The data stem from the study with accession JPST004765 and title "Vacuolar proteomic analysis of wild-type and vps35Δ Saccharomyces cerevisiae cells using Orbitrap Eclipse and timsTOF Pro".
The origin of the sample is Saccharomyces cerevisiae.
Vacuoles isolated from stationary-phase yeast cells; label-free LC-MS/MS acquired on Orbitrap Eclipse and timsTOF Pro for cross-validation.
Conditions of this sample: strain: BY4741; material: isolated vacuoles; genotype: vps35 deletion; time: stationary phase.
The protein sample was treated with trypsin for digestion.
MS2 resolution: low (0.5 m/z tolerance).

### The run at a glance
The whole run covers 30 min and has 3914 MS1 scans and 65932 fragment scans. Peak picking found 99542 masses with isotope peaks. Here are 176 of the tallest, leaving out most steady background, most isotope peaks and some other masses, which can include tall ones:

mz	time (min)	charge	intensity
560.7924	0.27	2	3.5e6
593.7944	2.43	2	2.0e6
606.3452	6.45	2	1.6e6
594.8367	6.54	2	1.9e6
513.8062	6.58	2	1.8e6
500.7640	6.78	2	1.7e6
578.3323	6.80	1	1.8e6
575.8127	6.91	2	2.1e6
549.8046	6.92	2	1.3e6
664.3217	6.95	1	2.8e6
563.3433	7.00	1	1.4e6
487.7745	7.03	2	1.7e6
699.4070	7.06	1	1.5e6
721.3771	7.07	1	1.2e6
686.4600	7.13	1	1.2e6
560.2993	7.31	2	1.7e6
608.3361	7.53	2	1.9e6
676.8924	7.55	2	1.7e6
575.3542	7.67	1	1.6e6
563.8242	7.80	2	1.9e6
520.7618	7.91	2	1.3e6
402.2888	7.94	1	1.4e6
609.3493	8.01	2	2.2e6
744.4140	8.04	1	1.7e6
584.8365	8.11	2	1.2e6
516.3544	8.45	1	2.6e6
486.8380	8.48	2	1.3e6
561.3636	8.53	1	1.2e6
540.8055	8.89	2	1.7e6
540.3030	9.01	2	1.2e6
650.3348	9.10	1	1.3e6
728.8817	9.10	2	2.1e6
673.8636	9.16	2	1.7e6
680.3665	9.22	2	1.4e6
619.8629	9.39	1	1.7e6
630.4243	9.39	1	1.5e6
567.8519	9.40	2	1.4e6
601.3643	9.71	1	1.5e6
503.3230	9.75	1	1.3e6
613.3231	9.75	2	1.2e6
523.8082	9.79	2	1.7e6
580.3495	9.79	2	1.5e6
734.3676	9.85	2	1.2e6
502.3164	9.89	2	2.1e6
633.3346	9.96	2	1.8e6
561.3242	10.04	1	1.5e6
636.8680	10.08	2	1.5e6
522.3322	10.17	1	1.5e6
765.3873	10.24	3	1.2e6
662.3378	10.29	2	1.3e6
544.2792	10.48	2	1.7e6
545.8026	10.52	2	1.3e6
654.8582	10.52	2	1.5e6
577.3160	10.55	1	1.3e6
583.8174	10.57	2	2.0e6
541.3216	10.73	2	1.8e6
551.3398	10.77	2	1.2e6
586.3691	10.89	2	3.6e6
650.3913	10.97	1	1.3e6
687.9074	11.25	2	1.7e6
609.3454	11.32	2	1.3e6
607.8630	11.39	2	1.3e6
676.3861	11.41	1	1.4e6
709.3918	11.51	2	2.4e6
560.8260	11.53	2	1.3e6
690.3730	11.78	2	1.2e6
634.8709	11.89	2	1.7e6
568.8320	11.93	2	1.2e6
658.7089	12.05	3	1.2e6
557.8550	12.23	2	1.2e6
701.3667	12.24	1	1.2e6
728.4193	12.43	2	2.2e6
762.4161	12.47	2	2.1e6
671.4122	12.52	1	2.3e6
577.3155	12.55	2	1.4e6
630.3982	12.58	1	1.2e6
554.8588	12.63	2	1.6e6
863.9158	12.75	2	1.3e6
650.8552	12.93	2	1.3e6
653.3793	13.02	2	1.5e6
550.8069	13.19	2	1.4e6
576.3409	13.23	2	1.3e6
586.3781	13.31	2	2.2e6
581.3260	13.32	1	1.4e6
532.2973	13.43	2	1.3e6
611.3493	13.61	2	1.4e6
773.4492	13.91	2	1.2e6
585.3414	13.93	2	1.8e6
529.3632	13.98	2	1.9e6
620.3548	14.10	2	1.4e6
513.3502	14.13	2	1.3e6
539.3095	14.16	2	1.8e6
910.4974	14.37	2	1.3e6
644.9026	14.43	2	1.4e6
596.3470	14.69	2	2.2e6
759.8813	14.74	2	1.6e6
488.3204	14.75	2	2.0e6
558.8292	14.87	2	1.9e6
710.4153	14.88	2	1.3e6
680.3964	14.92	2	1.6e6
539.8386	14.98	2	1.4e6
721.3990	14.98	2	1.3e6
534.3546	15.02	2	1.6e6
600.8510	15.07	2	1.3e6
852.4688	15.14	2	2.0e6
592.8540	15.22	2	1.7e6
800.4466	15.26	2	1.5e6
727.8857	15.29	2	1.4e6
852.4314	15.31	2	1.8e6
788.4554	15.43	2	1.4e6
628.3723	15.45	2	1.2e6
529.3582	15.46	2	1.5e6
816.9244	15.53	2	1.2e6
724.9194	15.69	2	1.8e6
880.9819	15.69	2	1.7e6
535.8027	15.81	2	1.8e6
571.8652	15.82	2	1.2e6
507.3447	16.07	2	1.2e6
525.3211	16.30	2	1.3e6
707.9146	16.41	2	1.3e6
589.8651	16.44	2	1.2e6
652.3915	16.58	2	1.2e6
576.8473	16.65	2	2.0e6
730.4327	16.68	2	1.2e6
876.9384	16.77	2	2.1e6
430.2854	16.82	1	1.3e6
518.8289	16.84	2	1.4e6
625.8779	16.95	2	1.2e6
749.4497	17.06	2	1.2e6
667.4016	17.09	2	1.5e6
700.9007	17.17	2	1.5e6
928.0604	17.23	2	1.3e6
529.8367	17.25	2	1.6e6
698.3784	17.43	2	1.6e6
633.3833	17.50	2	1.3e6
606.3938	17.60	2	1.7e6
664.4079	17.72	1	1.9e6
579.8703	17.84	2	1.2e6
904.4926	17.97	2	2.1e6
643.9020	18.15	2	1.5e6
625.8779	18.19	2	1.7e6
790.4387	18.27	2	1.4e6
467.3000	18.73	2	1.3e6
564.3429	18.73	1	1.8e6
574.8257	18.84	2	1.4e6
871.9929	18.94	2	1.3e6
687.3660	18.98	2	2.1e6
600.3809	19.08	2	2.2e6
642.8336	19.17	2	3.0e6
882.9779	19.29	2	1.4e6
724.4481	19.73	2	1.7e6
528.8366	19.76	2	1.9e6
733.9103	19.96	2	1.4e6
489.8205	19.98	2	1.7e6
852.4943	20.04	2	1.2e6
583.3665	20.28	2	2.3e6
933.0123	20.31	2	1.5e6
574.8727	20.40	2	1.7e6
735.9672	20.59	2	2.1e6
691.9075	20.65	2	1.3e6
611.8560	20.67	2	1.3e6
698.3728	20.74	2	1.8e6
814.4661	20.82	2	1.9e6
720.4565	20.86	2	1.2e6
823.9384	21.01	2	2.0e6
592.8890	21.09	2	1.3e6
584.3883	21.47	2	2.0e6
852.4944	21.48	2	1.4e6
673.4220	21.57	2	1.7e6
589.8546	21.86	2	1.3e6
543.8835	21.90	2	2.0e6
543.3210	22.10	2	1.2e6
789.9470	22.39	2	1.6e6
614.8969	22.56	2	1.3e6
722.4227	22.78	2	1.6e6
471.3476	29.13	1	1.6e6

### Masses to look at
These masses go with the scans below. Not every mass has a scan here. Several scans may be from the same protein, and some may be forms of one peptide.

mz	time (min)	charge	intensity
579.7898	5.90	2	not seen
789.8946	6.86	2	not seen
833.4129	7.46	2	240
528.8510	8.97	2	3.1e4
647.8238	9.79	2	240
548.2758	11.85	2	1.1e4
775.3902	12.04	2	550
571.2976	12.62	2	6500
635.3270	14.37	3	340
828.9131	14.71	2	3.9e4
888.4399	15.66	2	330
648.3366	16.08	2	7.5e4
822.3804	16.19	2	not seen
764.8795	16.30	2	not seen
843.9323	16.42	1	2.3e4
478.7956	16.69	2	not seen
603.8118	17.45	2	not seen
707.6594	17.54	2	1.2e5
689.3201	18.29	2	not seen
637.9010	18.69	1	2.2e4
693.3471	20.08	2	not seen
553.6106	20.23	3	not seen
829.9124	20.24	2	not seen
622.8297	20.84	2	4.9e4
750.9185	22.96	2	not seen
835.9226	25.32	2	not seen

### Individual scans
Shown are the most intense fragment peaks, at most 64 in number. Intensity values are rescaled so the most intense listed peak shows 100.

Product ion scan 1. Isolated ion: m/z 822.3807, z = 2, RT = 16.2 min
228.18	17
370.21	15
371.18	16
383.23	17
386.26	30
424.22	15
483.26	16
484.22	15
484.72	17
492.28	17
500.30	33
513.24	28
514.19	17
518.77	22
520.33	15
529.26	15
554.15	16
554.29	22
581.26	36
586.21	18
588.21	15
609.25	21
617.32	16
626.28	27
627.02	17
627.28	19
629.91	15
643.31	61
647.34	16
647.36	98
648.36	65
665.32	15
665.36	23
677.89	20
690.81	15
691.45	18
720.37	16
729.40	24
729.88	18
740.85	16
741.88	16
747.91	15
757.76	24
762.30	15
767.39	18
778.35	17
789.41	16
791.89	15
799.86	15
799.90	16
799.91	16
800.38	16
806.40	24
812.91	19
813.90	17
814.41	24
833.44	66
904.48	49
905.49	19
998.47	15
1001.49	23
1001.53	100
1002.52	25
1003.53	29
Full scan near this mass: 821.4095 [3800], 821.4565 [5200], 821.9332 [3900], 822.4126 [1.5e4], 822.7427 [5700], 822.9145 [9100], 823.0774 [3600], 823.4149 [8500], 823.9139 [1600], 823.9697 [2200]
Fragment assignments: 386.26 y3; 483.26 y4-NH3; 500.30 y4; 529.26 b5; 626.28 b6-NH3; 643.31 b6; 647.36 y5; 729.40 y12++; 833.44 y6; 904.48 y7; 905.49 y7 iso1; 1001.53 y8; 1002.52 y8 iso1
Top candidate: GELNDNPAWFNNPR (high)

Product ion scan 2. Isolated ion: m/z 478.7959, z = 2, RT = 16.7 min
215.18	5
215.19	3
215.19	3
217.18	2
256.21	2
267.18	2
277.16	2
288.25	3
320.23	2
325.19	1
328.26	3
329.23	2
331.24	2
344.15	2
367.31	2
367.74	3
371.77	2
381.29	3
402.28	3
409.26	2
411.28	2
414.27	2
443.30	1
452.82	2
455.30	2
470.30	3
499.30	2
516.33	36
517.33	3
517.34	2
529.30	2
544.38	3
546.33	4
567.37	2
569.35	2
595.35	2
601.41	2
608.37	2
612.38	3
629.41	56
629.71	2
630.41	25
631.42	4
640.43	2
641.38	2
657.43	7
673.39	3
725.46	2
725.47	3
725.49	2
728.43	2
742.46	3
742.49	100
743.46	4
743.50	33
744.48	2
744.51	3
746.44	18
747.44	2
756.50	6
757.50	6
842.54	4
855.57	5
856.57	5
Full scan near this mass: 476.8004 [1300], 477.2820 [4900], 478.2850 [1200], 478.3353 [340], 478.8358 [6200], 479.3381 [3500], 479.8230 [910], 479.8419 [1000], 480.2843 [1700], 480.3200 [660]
Fragment assignments: 215.18 b2; 288.25 y2; 328.26 b3; 402.28 y3; 516.33 y4; 517.33 y4 iso1; 612.38 y5-NH3; 629.41 y5; 725.47 y6-NH3; 742.49 y6; 743.46 y6 iso1; 855.57 y7
Top candidate: TLLINNLR (high)

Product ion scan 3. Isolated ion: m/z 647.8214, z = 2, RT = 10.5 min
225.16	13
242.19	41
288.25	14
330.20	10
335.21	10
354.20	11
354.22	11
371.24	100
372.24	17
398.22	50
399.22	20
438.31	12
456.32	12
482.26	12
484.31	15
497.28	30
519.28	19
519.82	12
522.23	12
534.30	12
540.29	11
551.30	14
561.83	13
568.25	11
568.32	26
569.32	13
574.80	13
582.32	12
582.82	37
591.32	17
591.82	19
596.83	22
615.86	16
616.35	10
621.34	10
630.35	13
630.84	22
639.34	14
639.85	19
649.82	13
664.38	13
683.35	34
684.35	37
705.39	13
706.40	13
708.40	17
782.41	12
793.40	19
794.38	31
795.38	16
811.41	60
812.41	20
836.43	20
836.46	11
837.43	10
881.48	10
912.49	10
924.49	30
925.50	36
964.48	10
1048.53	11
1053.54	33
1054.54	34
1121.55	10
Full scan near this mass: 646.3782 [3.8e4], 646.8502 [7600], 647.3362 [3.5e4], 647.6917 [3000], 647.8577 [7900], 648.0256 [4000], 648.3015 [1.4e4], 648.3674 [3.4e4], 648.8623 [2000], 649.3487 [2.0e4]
Fragment assignments: 225.16 b2-NH3; 242.19 b2; 354.22 b3-NH3; 371.24 b3; 372.24 b3 iso1; 398.22 y3; 456.32 a4; 484.31 b4; 497.28 y4; 551.30 y5-NH3; 568.32 y5; 591.32 y10++; 683.35 y6; 793.40 y7-H2O; 794.38 y7-NH3; 795.38 y7-NH3 iso1; 811.41 y7; 812.41 y7 iso1; 924.49 y8; 1053.54 y9
Top candidate: IQEIQDAVHNQ (high)

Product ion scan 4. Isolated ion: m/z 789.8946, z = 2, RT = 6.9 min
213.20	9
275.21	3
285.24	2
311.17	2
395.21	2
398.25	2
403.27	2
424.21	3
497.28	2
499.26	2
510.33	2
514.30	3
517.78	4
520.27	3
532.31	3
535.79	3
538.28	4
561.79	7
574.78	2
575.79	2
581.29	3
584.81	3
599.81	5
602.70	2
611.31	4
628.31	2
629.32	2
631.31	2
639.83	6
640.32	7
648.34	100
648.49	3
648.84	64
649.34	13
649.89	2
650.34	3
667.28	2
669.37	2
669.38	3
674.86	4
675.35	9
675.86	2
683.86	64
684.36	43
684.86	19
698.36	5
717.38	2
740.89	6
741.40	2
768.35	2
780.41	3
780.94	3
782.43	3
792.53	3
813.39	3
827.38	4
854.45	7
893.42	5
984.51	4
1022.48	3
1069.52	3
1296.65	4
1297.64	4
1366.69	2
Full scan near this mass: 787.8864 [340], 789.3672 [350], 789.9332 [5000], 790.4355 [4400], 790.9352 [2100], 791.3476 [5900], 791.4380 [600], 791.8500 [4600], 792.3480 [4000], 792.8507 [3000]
Fragment assignments: 213.20 b2; 275.21 y2; 403.27 y3; 510.33 b5; 514.30 y4-H2O; 532.31 y4; 599.81 y10++; 648.34 y11++; 669.38 y5; 683.86 y12++; 780.41 y6-NH3; 780.94 precursor-H2O++; 782.43 b8; 854.45 y7; 893.42 b9-NH3; 1069.52 y9; 1366.69 y12
Top candidate: VIAPESQGQHEQQK (high)

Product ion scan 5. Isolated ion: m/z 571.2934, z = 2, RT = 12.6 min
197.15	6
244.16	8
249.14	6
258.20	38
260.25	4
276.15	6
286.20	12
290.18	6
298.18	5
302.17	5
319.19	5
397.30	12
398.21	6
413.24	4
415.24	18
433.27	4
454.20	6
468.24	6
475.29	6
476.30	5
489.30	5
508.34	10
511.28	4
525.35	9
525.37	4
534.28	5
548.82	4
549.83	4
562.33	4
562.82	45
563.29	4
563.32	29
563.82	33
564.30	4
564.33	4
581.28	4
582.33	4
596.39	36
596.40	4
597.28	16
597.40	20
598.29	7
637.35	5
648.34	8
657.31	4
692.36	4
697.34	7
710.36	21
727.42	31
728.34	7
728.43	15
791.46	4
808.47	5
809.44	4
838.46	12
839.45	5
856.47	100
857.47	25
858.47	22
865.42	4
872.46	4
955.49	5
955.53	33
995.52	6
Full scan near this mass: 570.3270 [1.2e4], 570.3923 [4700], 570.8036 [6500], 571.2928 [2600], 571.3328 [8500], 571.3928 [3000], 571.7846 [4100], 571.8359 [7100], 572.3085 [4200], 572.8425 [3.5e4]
Fragment assignments: 258.20 a2; 260.25 y2; 286.20 b2; 397.30 y3; 415.24 b3; 508.34 y4-NH3; 525.35 y4; 562.33 precursor-H2O++; 596.39 y5; 710.36 y6-NH3; 727.42 y6; 838.46 y7-H2O; 856.47 y7; 857.47 y7 iso1; 865.42 b7-NH3; 955.53 y8; 995.52 b8
Top candidate: WVEMAQHLK (high)

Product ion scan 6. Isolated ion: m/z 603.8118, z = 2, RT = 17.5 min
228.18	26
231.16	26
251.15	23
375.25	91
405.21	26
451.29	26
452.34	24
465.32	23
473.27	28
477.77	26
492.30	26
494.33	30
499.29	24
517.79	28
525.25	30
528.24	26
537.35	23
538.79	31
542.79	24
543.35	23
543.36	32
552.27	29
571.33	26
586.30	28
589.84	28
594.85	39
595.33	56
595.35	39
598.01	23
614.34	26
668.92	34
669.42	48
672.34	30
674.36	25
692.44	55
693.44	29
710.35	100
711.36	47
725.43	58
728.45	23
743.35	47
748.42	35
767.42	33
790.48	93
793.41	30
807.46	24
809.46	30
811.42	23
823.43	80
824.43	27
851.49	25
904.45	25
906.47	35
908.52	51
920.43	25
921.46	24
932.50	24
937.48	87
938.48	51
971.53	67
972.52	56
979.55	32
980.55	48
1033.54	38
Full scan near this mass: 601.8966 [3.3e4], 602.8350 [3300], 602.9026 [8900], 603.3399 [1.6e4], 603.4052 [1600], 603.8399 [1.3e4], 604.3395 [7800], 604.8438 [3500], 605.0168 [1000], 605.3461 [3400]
Fragment assignments: 375.25 y3; 594.85 precursor-H2O++; 595.33 y5; 669.42 b7; 710.35 y6; 711.36 y6 iso1; 823.43 y7; 824.43 y7 iso1; 920.43 y8-NH3; 937.48 y8; 938.48 y8 iso1
Top candidate: GVINLDGYPMK (high)

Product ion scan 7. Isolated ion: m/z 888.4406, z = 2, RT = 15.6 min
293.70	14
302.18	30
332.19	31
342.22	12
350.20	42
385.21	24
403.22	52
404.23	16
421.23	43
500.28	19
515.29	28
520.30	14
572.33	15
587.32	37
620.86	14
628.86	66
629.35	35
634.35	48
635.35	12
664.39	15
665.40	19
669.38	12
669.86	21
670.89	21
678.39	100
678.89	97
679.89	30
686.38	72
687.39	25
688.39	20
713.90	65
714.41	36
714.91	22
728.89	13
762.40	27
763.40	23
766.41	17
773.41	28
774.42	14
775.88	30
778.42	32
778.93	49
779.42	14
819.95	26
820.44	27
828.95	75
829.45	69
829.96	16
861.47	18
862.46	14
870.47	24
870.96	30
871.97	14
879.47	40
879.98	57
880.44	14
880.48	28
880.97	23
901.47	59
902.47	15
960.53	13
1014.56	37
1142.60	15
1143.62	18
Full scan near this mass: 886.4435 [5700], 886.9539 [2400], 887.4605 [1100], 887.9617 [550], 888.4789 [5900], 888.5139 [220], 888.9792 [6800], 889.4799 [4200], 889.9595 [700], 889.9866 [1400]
Fragment assignments: 350.20 y3; 385.21 b3; 421.23 y4; 500.28 b4; 520.30 y5; 587.32 b5; 628.86 b11++; 634.35 y6; 635.35 y6 iso1; 669.38 b6-NH3; 678.39 b12++; 686.38 b6; 687.39 b6 iso1; 713.90 b13++; 762.40 y7; 773.41 b7; 774.42 b7 iso1; 778.42 b14++; 828.95 b15++; 879.47 precursor-H2O++; 901.47 b8; 902.47 b8 iso1; 1014.56 b9; 1142.60 b10
Top candidate: DRIDSVSQLQNVAETT (high)

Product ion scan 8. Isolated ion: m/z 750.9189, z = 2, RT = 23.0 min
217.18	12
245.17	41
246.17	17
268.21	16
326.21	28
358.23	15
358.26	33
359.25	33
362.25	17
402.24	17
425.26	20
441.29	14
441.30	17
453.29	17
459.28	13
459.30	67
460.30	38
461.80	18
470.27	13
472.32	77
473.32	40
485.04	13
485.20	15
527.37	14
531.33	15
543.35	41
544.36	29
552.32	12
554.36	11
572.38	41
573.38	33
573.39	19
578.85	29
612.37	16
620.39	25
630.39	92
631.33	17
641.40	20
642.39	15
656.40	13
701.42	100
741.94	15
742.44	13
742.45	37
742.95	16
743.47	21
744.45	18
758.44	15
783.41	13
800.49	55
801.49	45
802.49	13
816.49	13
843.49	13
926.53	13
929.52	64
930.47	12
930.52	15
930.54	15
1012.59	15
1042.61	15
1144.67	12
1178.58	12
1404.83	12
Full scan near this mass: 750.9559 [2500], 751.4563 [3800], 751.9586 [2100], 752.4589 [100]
Fragment assignments: no ion series assigned
Top candidate: no reliable match

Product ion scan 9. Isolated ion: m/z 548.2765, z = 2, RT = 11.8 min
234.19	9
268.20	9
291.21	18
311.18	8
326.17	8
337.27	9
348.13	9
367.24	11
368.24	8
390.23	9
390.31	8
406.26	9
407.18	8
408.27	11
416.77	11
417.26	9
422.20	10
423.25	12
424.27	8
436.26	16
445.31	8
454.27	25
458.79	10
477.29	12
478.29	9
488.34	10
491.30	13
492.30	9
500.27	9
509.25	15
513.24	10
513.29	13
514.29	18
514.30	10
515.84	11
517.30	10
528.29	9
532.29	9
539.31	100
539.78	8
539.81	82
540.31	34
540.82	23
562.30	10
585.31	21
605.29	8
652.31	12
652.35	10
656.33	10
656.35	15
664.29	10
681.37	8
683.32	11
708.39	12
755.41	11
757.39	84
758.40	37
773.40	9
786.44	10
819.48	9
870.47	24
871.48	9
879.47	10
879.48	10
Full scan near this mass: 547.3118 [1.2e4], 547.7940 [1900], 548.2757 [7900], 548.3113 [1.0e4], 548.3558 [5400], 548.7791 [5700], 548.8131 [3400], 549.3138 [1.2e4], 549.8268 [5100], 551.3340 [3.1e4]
Fragment assignments: 234.19 y2; 291.21 y3; 311.18 a3; 422.20 b4-H2O; 423.25 b4-NH3; 454.27 y4; 539.31 precursor-H2O++; 585.31 y5; 656.35 y6; 757.39 y7; 758.40 y7 iso1; 870.47 y8; 871.48 y8 iso1
Top candidate: QPITAMYGSK (high)

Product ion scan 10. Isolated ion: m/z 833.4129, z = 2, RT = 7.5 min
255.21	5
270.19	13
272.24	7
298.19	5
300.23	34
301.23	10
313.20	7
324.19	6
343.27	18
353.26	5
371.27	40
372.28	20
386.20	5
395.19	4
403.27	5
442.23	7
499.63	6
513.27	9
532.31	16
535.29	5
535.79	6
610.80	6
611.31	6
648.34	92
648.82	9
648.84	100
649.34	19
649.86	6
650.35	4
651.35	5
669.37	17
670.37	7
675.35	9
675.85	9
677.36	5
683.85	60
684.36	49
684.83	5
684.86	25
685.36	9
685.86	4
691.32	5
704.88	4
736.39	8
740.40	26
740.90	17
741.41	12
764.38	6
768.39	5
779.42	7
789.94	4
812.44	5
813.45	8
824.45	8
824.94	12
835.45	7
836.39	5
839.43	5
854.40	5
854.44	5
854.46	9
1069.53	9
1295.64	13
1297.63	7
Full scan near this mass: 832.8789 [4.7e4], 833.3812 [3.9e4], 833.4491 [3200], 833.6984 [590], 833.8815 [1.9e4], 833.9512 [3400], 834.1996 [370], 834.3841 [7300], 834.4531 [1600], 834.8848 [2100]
Against scan 4, the neutral mass is about 87.04 Da heavier. Recurring here: scan 4's y3, y4, y5, y7, y9, y11++ and y12++. Shifted by that mass: scan 4's b2 to 300.23 (b3 here).
Fragment assignments: 272.24 a3; 300.23 b3; 343.27 a4; 353.26 b4-H2O; 371.27 b4; 386.20 y3-NH3; 403.27 y3; 532.31 y4; 535.29 y9++; 648.34 y11++; 651.35 y5-H2O; 669.37 y5; 670.37 y5 iso1; 683.85 y12++; 684.36 b7; 740.40 y13++; 779.42 y6-H2O; 789.94 y14++; 812.44 b8; 824.45 precursor-H2O++; 854.46 y7; 1069.53 y9; 1295.64 y11
Top candidate: SVIAPESQGQHEQQK (high)

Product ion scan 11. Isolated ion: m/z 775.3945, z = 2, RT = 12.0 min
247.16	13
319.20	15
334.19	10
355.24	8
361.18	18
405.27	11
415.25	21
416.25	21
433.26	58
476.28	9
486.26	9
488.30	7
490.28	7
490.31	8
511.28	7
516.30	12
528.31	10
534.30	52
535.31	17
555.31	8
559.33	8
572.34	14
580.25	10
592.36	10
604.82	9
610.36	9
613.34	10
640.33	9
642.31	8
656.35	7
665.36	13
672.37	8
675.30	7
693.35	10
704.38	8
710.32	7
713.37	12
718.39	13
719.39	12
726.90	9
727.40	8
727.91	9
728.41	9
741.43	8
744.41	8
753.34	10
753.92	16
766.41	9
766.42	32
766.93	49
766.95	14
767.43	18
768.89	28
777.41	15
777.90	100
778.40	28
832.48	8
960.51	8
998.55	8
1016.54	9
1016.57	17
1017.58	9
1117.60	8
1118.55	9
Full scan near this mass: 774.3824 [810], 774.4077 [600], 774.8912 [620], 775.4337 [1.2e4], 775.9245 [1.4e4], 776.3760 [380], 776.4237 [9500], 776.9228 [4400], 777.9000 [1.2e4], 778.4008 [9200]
Fragment assignments: no ion series assigned
Top candidate: unidentified

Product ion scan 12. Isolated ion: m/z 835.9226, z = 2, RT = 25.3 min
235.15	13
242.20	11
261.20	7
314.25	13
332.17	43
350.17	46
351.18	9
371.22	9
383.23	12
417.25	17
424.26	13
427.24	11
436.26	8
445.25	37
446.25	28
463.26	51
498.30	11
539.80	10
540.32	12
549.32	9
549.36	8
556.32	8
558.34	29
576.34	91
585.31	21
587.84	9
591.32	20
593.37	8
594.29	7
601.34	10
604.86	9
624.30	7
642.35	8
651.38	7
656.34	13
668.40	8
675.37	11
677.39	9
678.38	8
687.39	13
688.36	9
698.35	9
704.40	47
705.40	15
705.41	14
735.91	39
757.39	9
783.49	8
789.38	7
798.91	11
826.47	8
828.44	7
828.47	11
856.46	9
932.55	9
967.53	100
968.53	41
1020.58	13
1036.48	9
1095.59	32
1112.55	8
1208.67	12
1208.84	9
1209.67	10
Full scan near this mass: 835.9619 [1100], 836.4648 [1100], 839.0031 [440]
Relative to scan 9, the neutral mass is about 575.29 Da heavier. The peaks in common include scan 9's y5, y6 and y7.
Fragment assignments: 235.15 a2; 332.17 b3-H2O; 350.17 b3; 351.18 b3 iso1; 445.25 b4-H2O; 463.26 b4; 558.34 b5-H2O; 576.34 b5; 585.31 y5; 604.86 y11++; 656.34 y6; 687.39 b6-NH3; 704.40 b6; 705.40 b6 iso1; 757.39 y7; 783.49 b7-H2O; 967.53 y9; 968.53 y9 iso1; 1095.59 y10; 1208.67 y11
Top candidate: DFSILQPITAMYGSK (high)

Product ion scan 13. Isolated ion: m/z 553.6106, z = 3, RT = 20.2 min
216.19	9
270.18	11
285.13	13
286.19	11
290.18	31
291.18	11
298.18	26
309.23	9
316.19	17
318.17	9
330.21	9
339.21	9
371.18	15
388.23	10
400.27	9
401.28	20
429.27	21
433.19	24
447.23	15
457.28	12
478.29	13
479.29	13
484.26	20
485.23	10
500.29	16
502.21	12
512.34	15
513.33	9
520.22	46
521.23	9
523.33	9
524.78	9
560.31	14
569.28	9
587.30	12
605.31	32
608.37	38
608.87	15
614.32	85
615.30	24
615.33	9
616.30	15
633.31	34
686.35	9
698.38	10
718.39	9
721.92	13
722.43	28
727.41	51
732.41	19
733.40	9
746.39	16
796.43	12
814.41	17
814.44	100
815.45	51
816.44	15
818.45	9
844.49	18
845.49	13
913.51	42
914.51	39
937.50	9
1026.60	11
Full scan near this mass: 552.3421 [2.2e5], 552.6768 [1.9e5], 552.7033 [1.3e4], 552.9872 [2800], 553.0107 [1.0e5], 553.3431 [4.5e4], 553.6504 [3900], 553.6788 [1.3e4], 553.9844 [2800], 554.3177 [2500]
Fragment assignments: 290.18 a2; 318.17 b2; 433.19 b3; 457.28 y8++; 500.29 y4; 502.21 b4-H2O; 520.22 b4; 521.23 b4 iso1; 523.33 b9++; 614.32 y5; 633.31 b5; 718.39 a6; 727.41 y6; 746.39 b6; 814.44 y7; 815.45 y7 iso1; 913.51 y8; 1026.60 y9
Top candidate: MWDSLIVSINDTHK (high)

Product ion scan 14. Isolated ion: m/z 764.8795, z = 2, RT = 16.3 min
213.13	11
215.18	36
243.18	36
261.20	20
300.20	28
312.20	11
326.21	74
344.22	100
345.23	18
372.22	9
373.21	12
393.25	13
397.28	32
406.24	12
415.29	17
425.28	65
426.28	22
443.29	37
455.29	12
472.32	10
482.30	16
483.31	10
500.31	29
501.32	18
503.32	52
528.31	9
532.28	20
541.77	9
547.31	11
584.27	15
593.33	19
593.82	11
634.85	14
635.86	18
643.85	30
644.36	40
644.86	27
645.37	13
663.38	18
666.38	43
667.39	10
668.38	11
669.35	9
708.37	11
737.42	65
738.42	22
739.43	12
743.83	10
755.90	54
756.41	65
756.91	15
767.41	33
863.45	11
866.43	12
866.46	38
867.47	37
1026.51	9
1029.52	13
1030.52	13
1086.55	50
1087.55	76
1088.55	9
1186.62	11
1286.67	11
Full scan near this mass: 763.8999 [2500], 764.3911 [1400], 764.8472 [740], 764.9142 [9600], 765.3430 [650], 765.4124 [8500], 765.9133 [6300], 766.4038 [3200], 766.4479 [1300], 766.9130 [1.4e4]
Fragment assignments: 215.18 a2; 243.18 b2; 261.20 y2; 326.21 b3-H2O; 344.22 b3; 372.22 y3-H2O; 373.21 y3-NH3; 415.29 a4; 425.28 b4-H2O; 426.28 b4-H2O iso1; 443.29 b4; 472.32 a5; 482.30 b5-H2O; 500.31 b5; 503.32 y4; 593.33 y10++; 643.85 y11++; 663.38 b6; 666.38 y5; 667.39 y5 iso1; 708.37 y12++; 737.42 y6; 738.42 y6 iso1; 755.90 precursor-H2O++; 863.45 b8; 866.46 y7; 1026.51 b9; 1029.52 y8; 1086.55 y9; 1286.67 y11
Top candidate: LETVGYEAYLENK (high)

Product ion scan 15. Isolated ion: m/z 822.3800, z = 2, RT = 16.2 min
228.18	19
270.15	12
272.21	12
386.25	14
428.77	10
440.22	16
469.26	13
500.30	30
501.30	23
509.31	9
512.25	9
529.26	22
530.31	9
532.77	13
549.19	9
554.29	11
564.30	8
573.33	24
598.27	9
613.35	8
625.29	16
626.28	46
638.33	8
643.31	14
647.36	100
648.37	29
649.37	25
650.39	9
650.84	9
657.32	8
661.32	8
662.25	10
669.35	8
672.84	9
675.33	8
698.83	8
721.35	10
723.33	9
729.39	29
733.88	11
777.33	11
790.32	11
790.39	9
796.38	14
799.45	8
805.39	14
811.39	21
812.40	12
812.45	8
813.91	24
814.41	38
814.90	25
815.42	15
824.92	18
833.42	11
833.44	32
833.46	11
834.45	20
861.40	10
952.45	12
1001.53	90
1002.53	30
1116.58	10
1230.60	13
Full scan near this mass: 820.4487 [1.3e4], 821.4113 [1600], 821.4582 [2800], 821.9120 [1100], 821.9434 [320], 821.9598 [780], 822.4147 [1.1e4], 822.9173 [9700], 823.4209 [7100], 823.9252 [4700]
Same precursor as scan 1 and at about the same time. Shared peaks include that scan's b5, b6, y3, y4, y5, y6, y8 and y12++.
Fragment assignments: 272.21 y2 or a3; 386.25 y3; 500.30 y4; 512.25 b5-NH3; 529.26 b5; 530.31 b5 iso1; 625.29 b6-H2O; 626.28 b6-NH3; 643.31 b6; 647.36 y5; 648.37 y5 iso1; 672.84 y11++; 723.33 b7-NH3; 729.39 y12++; 811.39 b8; 812.40 b8 iso1; 833.44 y6; 1001.53 y8; 1002.53 y8 iso1; 1116.58 a10; 1230.60 y10
Top candidate: GELNDNPAWFNNPR (high)

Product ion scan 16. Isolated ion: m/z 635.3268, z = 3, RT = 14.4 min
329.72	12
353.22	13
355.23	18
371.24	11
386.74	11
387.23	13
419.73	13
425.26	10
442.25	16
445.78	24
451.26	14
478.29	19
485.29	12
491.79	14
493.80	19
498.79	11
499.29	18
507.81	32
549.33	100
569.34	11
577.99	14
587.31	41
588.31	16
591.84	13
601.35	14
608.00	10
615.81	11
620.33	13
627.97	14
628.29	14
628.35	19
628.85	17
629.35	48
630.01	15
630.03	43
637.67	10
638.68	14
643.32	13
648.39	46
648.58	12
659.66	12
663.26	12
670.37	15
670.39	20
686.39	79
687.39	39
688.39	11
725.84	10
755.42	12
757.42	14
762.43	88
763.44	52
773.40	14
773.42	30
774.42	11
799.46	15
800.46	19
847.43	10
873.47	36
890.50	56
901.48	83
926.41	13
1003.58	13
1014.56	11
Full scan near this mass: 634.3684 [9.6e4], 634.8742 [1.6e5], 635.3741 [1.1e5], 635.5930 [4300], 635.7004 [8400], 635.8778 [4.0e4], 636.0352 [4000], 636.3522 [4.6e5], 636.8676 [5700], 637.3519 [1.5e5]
Against scan 7, this peptide measures about 128.09 Da heavier. Shared peaks include that scan's b5, b6, b7, b8, b9 and b11++. Shifted by that mass: that scan's y3 to 478.29 (y4 here), y4 to 549.33 (y5 here), y5 to 648.39 (y6 here), y6 to 762.43 (y7 here), y7 to 890.50 (y8 here).
Fragment assignments: 387.23 b7++; 445.78 y8++; 451.26 b8++; 478.29 y4; 507.81 b9++; 549.33 y5; 569.34 b5-H2O; 587.31 b5; 588.31 b5 iso1; 628.85 b11++; 648.39 y6; 659.66 y12++; 686.39 b6; 687.39 b6 iso1; 755.42 b7-H2O; 762.43 y7; 763.44 y7 iso1; 773.42 b7; 774.42 b7 iso1; 890.50 y8; 901.48 b8; 1003.58 y9; 1014.56 b9
Top candidate: DRIDSVSQLQNVAETTK (high)

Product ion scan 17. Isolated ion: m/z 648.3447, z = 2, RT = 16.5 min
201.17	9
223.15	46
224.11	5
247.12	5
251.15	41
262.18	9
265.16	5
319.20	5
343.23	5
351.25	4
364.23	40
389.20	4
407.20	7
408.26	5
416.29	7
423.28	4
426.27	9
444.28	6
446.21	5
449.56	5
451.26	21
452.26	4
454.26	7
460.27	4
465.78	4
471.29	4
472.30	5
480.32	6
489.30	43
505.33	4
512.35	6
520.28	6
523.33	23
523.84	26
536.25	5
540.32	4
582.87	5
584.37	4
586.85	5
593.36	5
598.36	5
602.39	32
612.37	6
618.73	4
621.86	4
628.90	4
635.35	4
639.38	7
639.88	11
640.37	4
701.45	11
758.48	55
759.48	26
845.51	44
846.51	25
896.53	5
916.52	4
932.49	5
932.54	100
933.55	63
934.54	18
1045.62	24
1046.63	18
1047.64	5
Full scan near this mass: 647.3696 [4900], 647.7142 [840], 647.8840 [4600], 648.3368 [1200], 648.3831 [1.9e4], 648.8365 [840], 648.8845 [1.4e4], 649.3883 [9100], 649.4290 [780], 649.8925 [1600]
Fragment assignments: 223.15 a2; 251.15 b2; 262.18 y2; 351.25 y6++; 364.23 b3; 451.26 b4; 452.26 b4 iso1; 471.29 y4-H2O; 472.30 y4-NH3; 489.30 y4; 520.28 b5-H2O; 523.33 y10++; 584.37 y5-H2O; 602.39 y5; 639.38 precursor-H2O++; 701.45 y6; 758.48 y7; 759.48 y7 iso1; 845.51 y8; 846.51 y8 iso1; 932.54 y9; 933.55 y9 iso1; 1045.62 y10; 1046.63 y10 iso1
Top candidate: SYISSGVINLDK (high)

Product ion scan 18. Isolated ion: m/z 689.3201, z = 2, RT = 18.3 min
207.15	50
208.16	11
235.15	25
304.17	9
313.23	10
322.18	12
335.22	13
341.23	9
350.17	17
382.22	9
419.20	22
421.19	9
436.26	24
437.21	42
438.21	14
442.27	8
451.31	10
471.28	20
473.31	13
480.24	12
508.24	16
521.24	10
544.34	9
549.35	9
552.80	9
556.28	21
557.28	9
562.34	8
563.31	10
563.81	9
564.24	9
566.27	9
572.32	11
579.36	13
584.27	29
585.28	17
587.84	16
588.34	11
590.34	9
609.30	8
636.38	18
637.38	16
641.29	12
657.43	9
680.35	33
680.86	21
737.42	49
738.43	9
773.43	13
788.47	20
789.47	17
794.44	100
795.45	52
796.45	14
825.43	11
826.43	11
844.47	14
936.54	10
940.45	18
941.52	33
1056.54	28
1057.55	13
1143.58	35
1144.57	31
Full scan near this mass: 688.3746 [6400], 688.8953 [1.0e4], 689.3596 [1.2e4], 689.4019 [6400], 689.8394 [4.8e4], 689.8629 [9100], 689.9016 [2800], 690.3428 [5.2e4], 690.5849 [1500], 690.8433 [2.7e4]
Fragment assignments: 207.15 a2; 235.15 b2; 304.17 b3-H2O; 322.18 b3; 335.22 y3; 419.20 b4-H2O or y4-NH3; 436.26 y4; 437.21 b4; 438.21 b4 iso1; 471.28 y9++; 549.35 y5; 556.28 a5; 566.27 b5-H2O; 572.32 y11++; 584.27 b5; 636.38 y6; 641.29 b6; 680.35 precursor-H2O++; 737.42 y7; 738.43 y7 iso1; 794.44 y8; 795.45 y8 iso1; 941.52 y9; 1056.54 y10; 1057.55 y10 iso1; 1143.58 y11; 1144.57 y11 iso1
Top candidate: SFSDFGTSLTMGK (high)

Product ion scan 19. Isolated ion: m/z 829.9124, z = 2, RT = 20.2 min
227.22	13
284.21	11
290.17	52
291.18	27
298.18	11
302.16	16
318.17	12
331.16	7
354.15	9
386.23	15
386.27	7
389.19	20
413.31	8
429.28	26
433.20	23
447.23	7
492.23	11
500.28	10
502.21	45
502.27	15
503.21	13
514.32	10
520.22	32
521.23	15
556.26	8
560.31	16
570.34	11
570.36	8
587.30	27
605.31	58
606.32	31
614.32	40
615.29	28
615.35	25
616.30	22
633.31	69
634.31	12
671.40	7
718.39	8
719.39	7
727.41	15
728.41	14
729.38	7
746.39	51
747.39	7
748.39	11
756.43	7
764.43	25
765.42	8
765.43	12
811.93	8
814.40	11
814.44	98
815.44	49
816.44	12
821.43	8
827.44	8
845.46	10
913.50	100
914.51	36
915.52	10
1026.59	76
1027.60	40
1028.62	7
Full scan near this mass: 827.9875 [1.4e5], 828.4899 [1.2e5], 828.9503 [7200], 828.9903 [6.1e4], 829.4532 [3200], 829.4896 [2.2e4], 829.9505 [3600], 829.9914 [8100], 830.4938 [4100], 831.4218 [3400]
Same neutral mass as scan 13, in a different charge state and at about the same time. Shared peaks include that scan's b5, b6, y4, y5, y6, y7, y8 and y9.
Fragment assignments: 284.21 y2; 290.17 a2; 318.17 b2; 433.20 b3; 492.23 a4; 500.28 y4; 502.21 b4-H2O; 520.22 b4; 570.34 y10++; 605.31 a5; 614.32 y5; 633.31 b5; 634.31 b5 iso1; 671.40 y12++; 718.39 a6; 727.41 y6; 746.39 b6; 747.39 b6 iso1; 764.43 y13++; 814.44 y7; 815.44 y7 iso1; 827.44 b7-H2O; 845.46 b7; 913.50 y8; 914.51 y8 iso1; 1026.59 y9; 1027.60 y9 iso1
Top candidate: MWDSLIVSINDTHK (high)

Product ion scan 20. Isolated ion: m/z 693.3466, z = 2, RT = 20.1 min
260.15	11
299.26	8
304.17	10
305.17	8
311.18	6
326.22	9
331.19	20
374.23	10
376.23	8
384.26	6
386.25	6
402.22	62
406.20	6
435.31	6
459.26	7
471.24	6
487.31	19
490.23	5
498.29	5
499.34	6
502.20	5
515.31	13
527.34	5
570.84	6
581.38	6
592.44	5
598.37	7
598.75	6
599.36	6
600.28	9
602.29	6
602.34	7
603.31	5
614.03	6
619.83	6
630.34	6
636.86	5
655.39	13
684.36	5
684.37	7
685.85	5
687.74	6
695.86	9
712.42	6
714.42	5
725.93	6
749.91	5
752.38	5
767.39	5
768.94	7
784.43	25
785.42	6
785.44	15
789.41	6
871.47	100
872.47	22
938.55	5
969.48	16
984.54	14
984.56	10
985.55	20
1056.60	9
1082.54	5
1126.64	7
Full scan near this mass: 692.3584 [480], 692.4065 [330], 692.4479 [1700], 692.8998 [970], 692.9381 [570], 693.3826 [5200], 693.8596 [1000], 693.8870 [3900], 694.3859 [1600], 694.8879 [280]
Fragment assignments: 260.15 b3; 304.17 y2-H2O; 331.19 b4; 374.23 a5; 402.22 b5; 435.31 y3; 487.31 a6; 515.31 b6; 581.38 y4-NH3; 598.37 y4; 602.34 b7; 655.39 y5; 684.37 precursor-H2O++; 767.39 y6-NH3; 784.43 y6; 785.42 y6 iso1; 871.47 y7; 872.47 y7 iso1; 984.54 y8; 1126.64 y10
Top candidate: GMAAAISEGYLFR (high)

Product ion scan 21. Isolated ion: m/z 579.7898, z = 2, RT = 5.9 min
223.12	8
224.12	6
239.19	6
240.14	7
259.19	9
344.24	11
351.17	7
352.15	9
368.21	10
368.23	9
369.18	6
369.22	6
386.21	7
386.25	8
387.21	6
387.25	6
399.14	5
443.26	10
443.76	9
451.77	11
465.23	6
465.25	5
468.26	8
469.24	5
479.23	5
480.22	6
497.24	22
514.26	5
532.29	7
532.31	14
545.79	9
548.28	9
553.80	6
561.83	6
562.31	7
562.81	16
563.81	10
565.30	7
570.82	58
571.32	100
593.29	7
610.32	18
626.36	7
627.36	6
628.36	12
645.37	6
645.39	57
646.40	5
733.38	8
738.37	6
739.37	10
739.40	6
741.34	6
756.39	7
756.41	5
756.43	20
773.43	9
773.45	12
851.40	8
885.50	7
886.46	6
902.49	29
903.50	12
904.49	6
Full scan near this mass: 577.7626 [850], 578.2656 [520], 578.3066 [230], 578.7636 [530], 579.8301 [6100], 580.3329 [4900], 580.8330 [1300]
Fragment assignments: 239.19 b2-H2O; 240.14 b2-NH3; 368.21 b3-H2O; 451.77 y7++; 497.24 b4-NH3; 532.31 y4; 570.82 precursor-H2O++; 610.32 b5-NH3; 628.36 y5-NH3; 645.39 y5; 646.40 y5 iso1; 738.37 b6-H2O; 739.37 b6-NH3; 756.43 b6; 773.45 y6; 885.50 y7-NH3; 902.49 y7; 903.50 y7 iso1
Top candidate: QQEQLEQQK (high)

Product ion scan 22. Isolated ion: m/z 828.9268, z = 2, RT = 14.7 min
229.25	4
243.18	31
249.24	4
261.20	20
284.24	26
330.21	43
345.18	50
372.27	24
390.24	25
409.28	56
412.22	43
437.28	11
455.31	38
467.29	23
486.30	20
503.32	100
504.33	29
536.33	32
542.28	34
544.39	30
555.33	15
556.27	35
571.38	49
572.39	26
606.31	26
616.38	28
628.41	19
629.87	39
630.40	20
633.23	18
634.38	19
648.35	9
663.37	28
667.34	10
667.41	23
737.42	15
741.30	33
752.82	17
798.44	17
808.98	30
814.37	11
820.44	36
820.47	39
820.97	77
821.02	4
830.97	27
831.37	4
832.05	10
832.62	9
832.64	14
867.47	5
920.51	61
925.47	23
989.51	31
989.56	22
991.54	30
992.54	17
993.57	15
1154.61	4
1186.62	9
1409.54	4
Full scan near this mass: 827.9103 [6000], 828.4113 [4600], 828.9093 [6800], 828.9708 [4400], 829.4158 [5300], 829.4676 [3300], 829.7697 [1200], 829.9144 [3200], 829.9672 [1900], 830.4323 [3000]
Compared with scan 14, this peptide measures about 128.09 Da heavier. Recurring here: scan 14's y2, y4 and y6. Shifted by that mass: that scan's b4 to 571.38 (b5 here), b5 to 628.41 (b6 here), b8 to 991.54 (b9 here), b9 to 1154.61 (b10 here).
Fragment assignments: 243.18 y2-H2O; 261.20 y2; 372.27 y3-H2O; 390.24 y3; 455.31 b4-NH3; 486.30 y4-NH3; 503.32 y4; 504.33 y4 iso1; 571.38 b5; 628.41 b6; 634.38 b11++; 648.35 y5-H2O; 737.42 y6; 920.51 b8; 991.54 b9; 992.54 b9 iso1; 1154.61 b10
Top candidate: KLETVGYEAYLENK (high)

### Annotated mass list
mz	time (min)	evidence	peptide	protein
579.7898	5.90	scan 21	QQEQLEQQK	NUP53
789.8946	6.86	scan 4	VIAPESQGQHEQQK	NUP53
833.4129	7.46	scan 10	SVIAPESQGQHEQQK	NUP53
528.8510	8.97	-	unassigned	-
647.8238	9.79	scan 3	IQEIQDAVHNQ	HIS4
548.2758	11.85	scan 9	QPITAMYGSK	YJL132W
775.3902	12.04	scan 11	unassigned	-
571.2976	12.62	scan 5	WVEMAQHLK	LAP2
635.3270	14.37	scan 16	DRIDSVSQLQNVAETTK	ATP4
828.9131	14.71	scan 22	KLETVGYEAYLENK	ADE2
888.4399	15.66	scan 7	DRIDSVSQLQNVAETT	ATP4
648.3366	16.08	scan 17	SYISSGVINLDK	CBF5
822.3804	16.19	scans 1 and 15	GELNDNPAWFNNPR	NUP53
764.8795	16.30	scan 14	LETVGYEAYLENK	ADE2
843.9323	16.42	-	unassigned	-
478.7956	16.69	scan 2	TLLINNLR	YJL132W
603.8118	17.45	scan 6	GVINLDGYPMK	YJL132W
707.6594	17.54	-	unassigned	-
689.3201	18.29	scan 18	SFSDFGTSLTMGK	YJL132W
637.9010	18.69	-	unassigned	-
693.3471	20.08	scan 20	GMAAAISEGYLFR	YJL132W
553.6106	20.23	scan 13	MWDSLIVSINDTHK	YDR476C
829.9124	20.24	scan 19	MWDSLIVSINDTHK	YDR476C
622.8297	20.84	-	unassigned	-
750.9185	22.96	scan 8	unassigned	-
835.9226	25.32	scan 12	DFSILQPITAMYGSK	YJL132W

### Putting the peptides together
- Scans 1, 4, 10, 15 and 21: 4 peptides of Nucleoporin NUP53 (NUP53, Q03790). These scans cover residues 17-40 and 70-83 of its 475 residues.
- Scans 2, 6, 9, 12, 18 and 20: 6 peptides of Uncharacterized protein YJL132W (YJL132W, P47014). These scans cover residues 223-235, 334-346, 383-397, 501-511 and 690-697 of its 750 residues.
- Scans 7 and 16: 2 peptides of ATP synthase subunit 4, mitochondrial (ATP4, P05626). These scans cover residues 140-156 of its 244 residues.
- Scans 14 and 22: 2 peptides of Phosphoribosylaminoimidazole carboxylase (ADE2, P21264). These scans cover residues 558-571 of its 571 residues.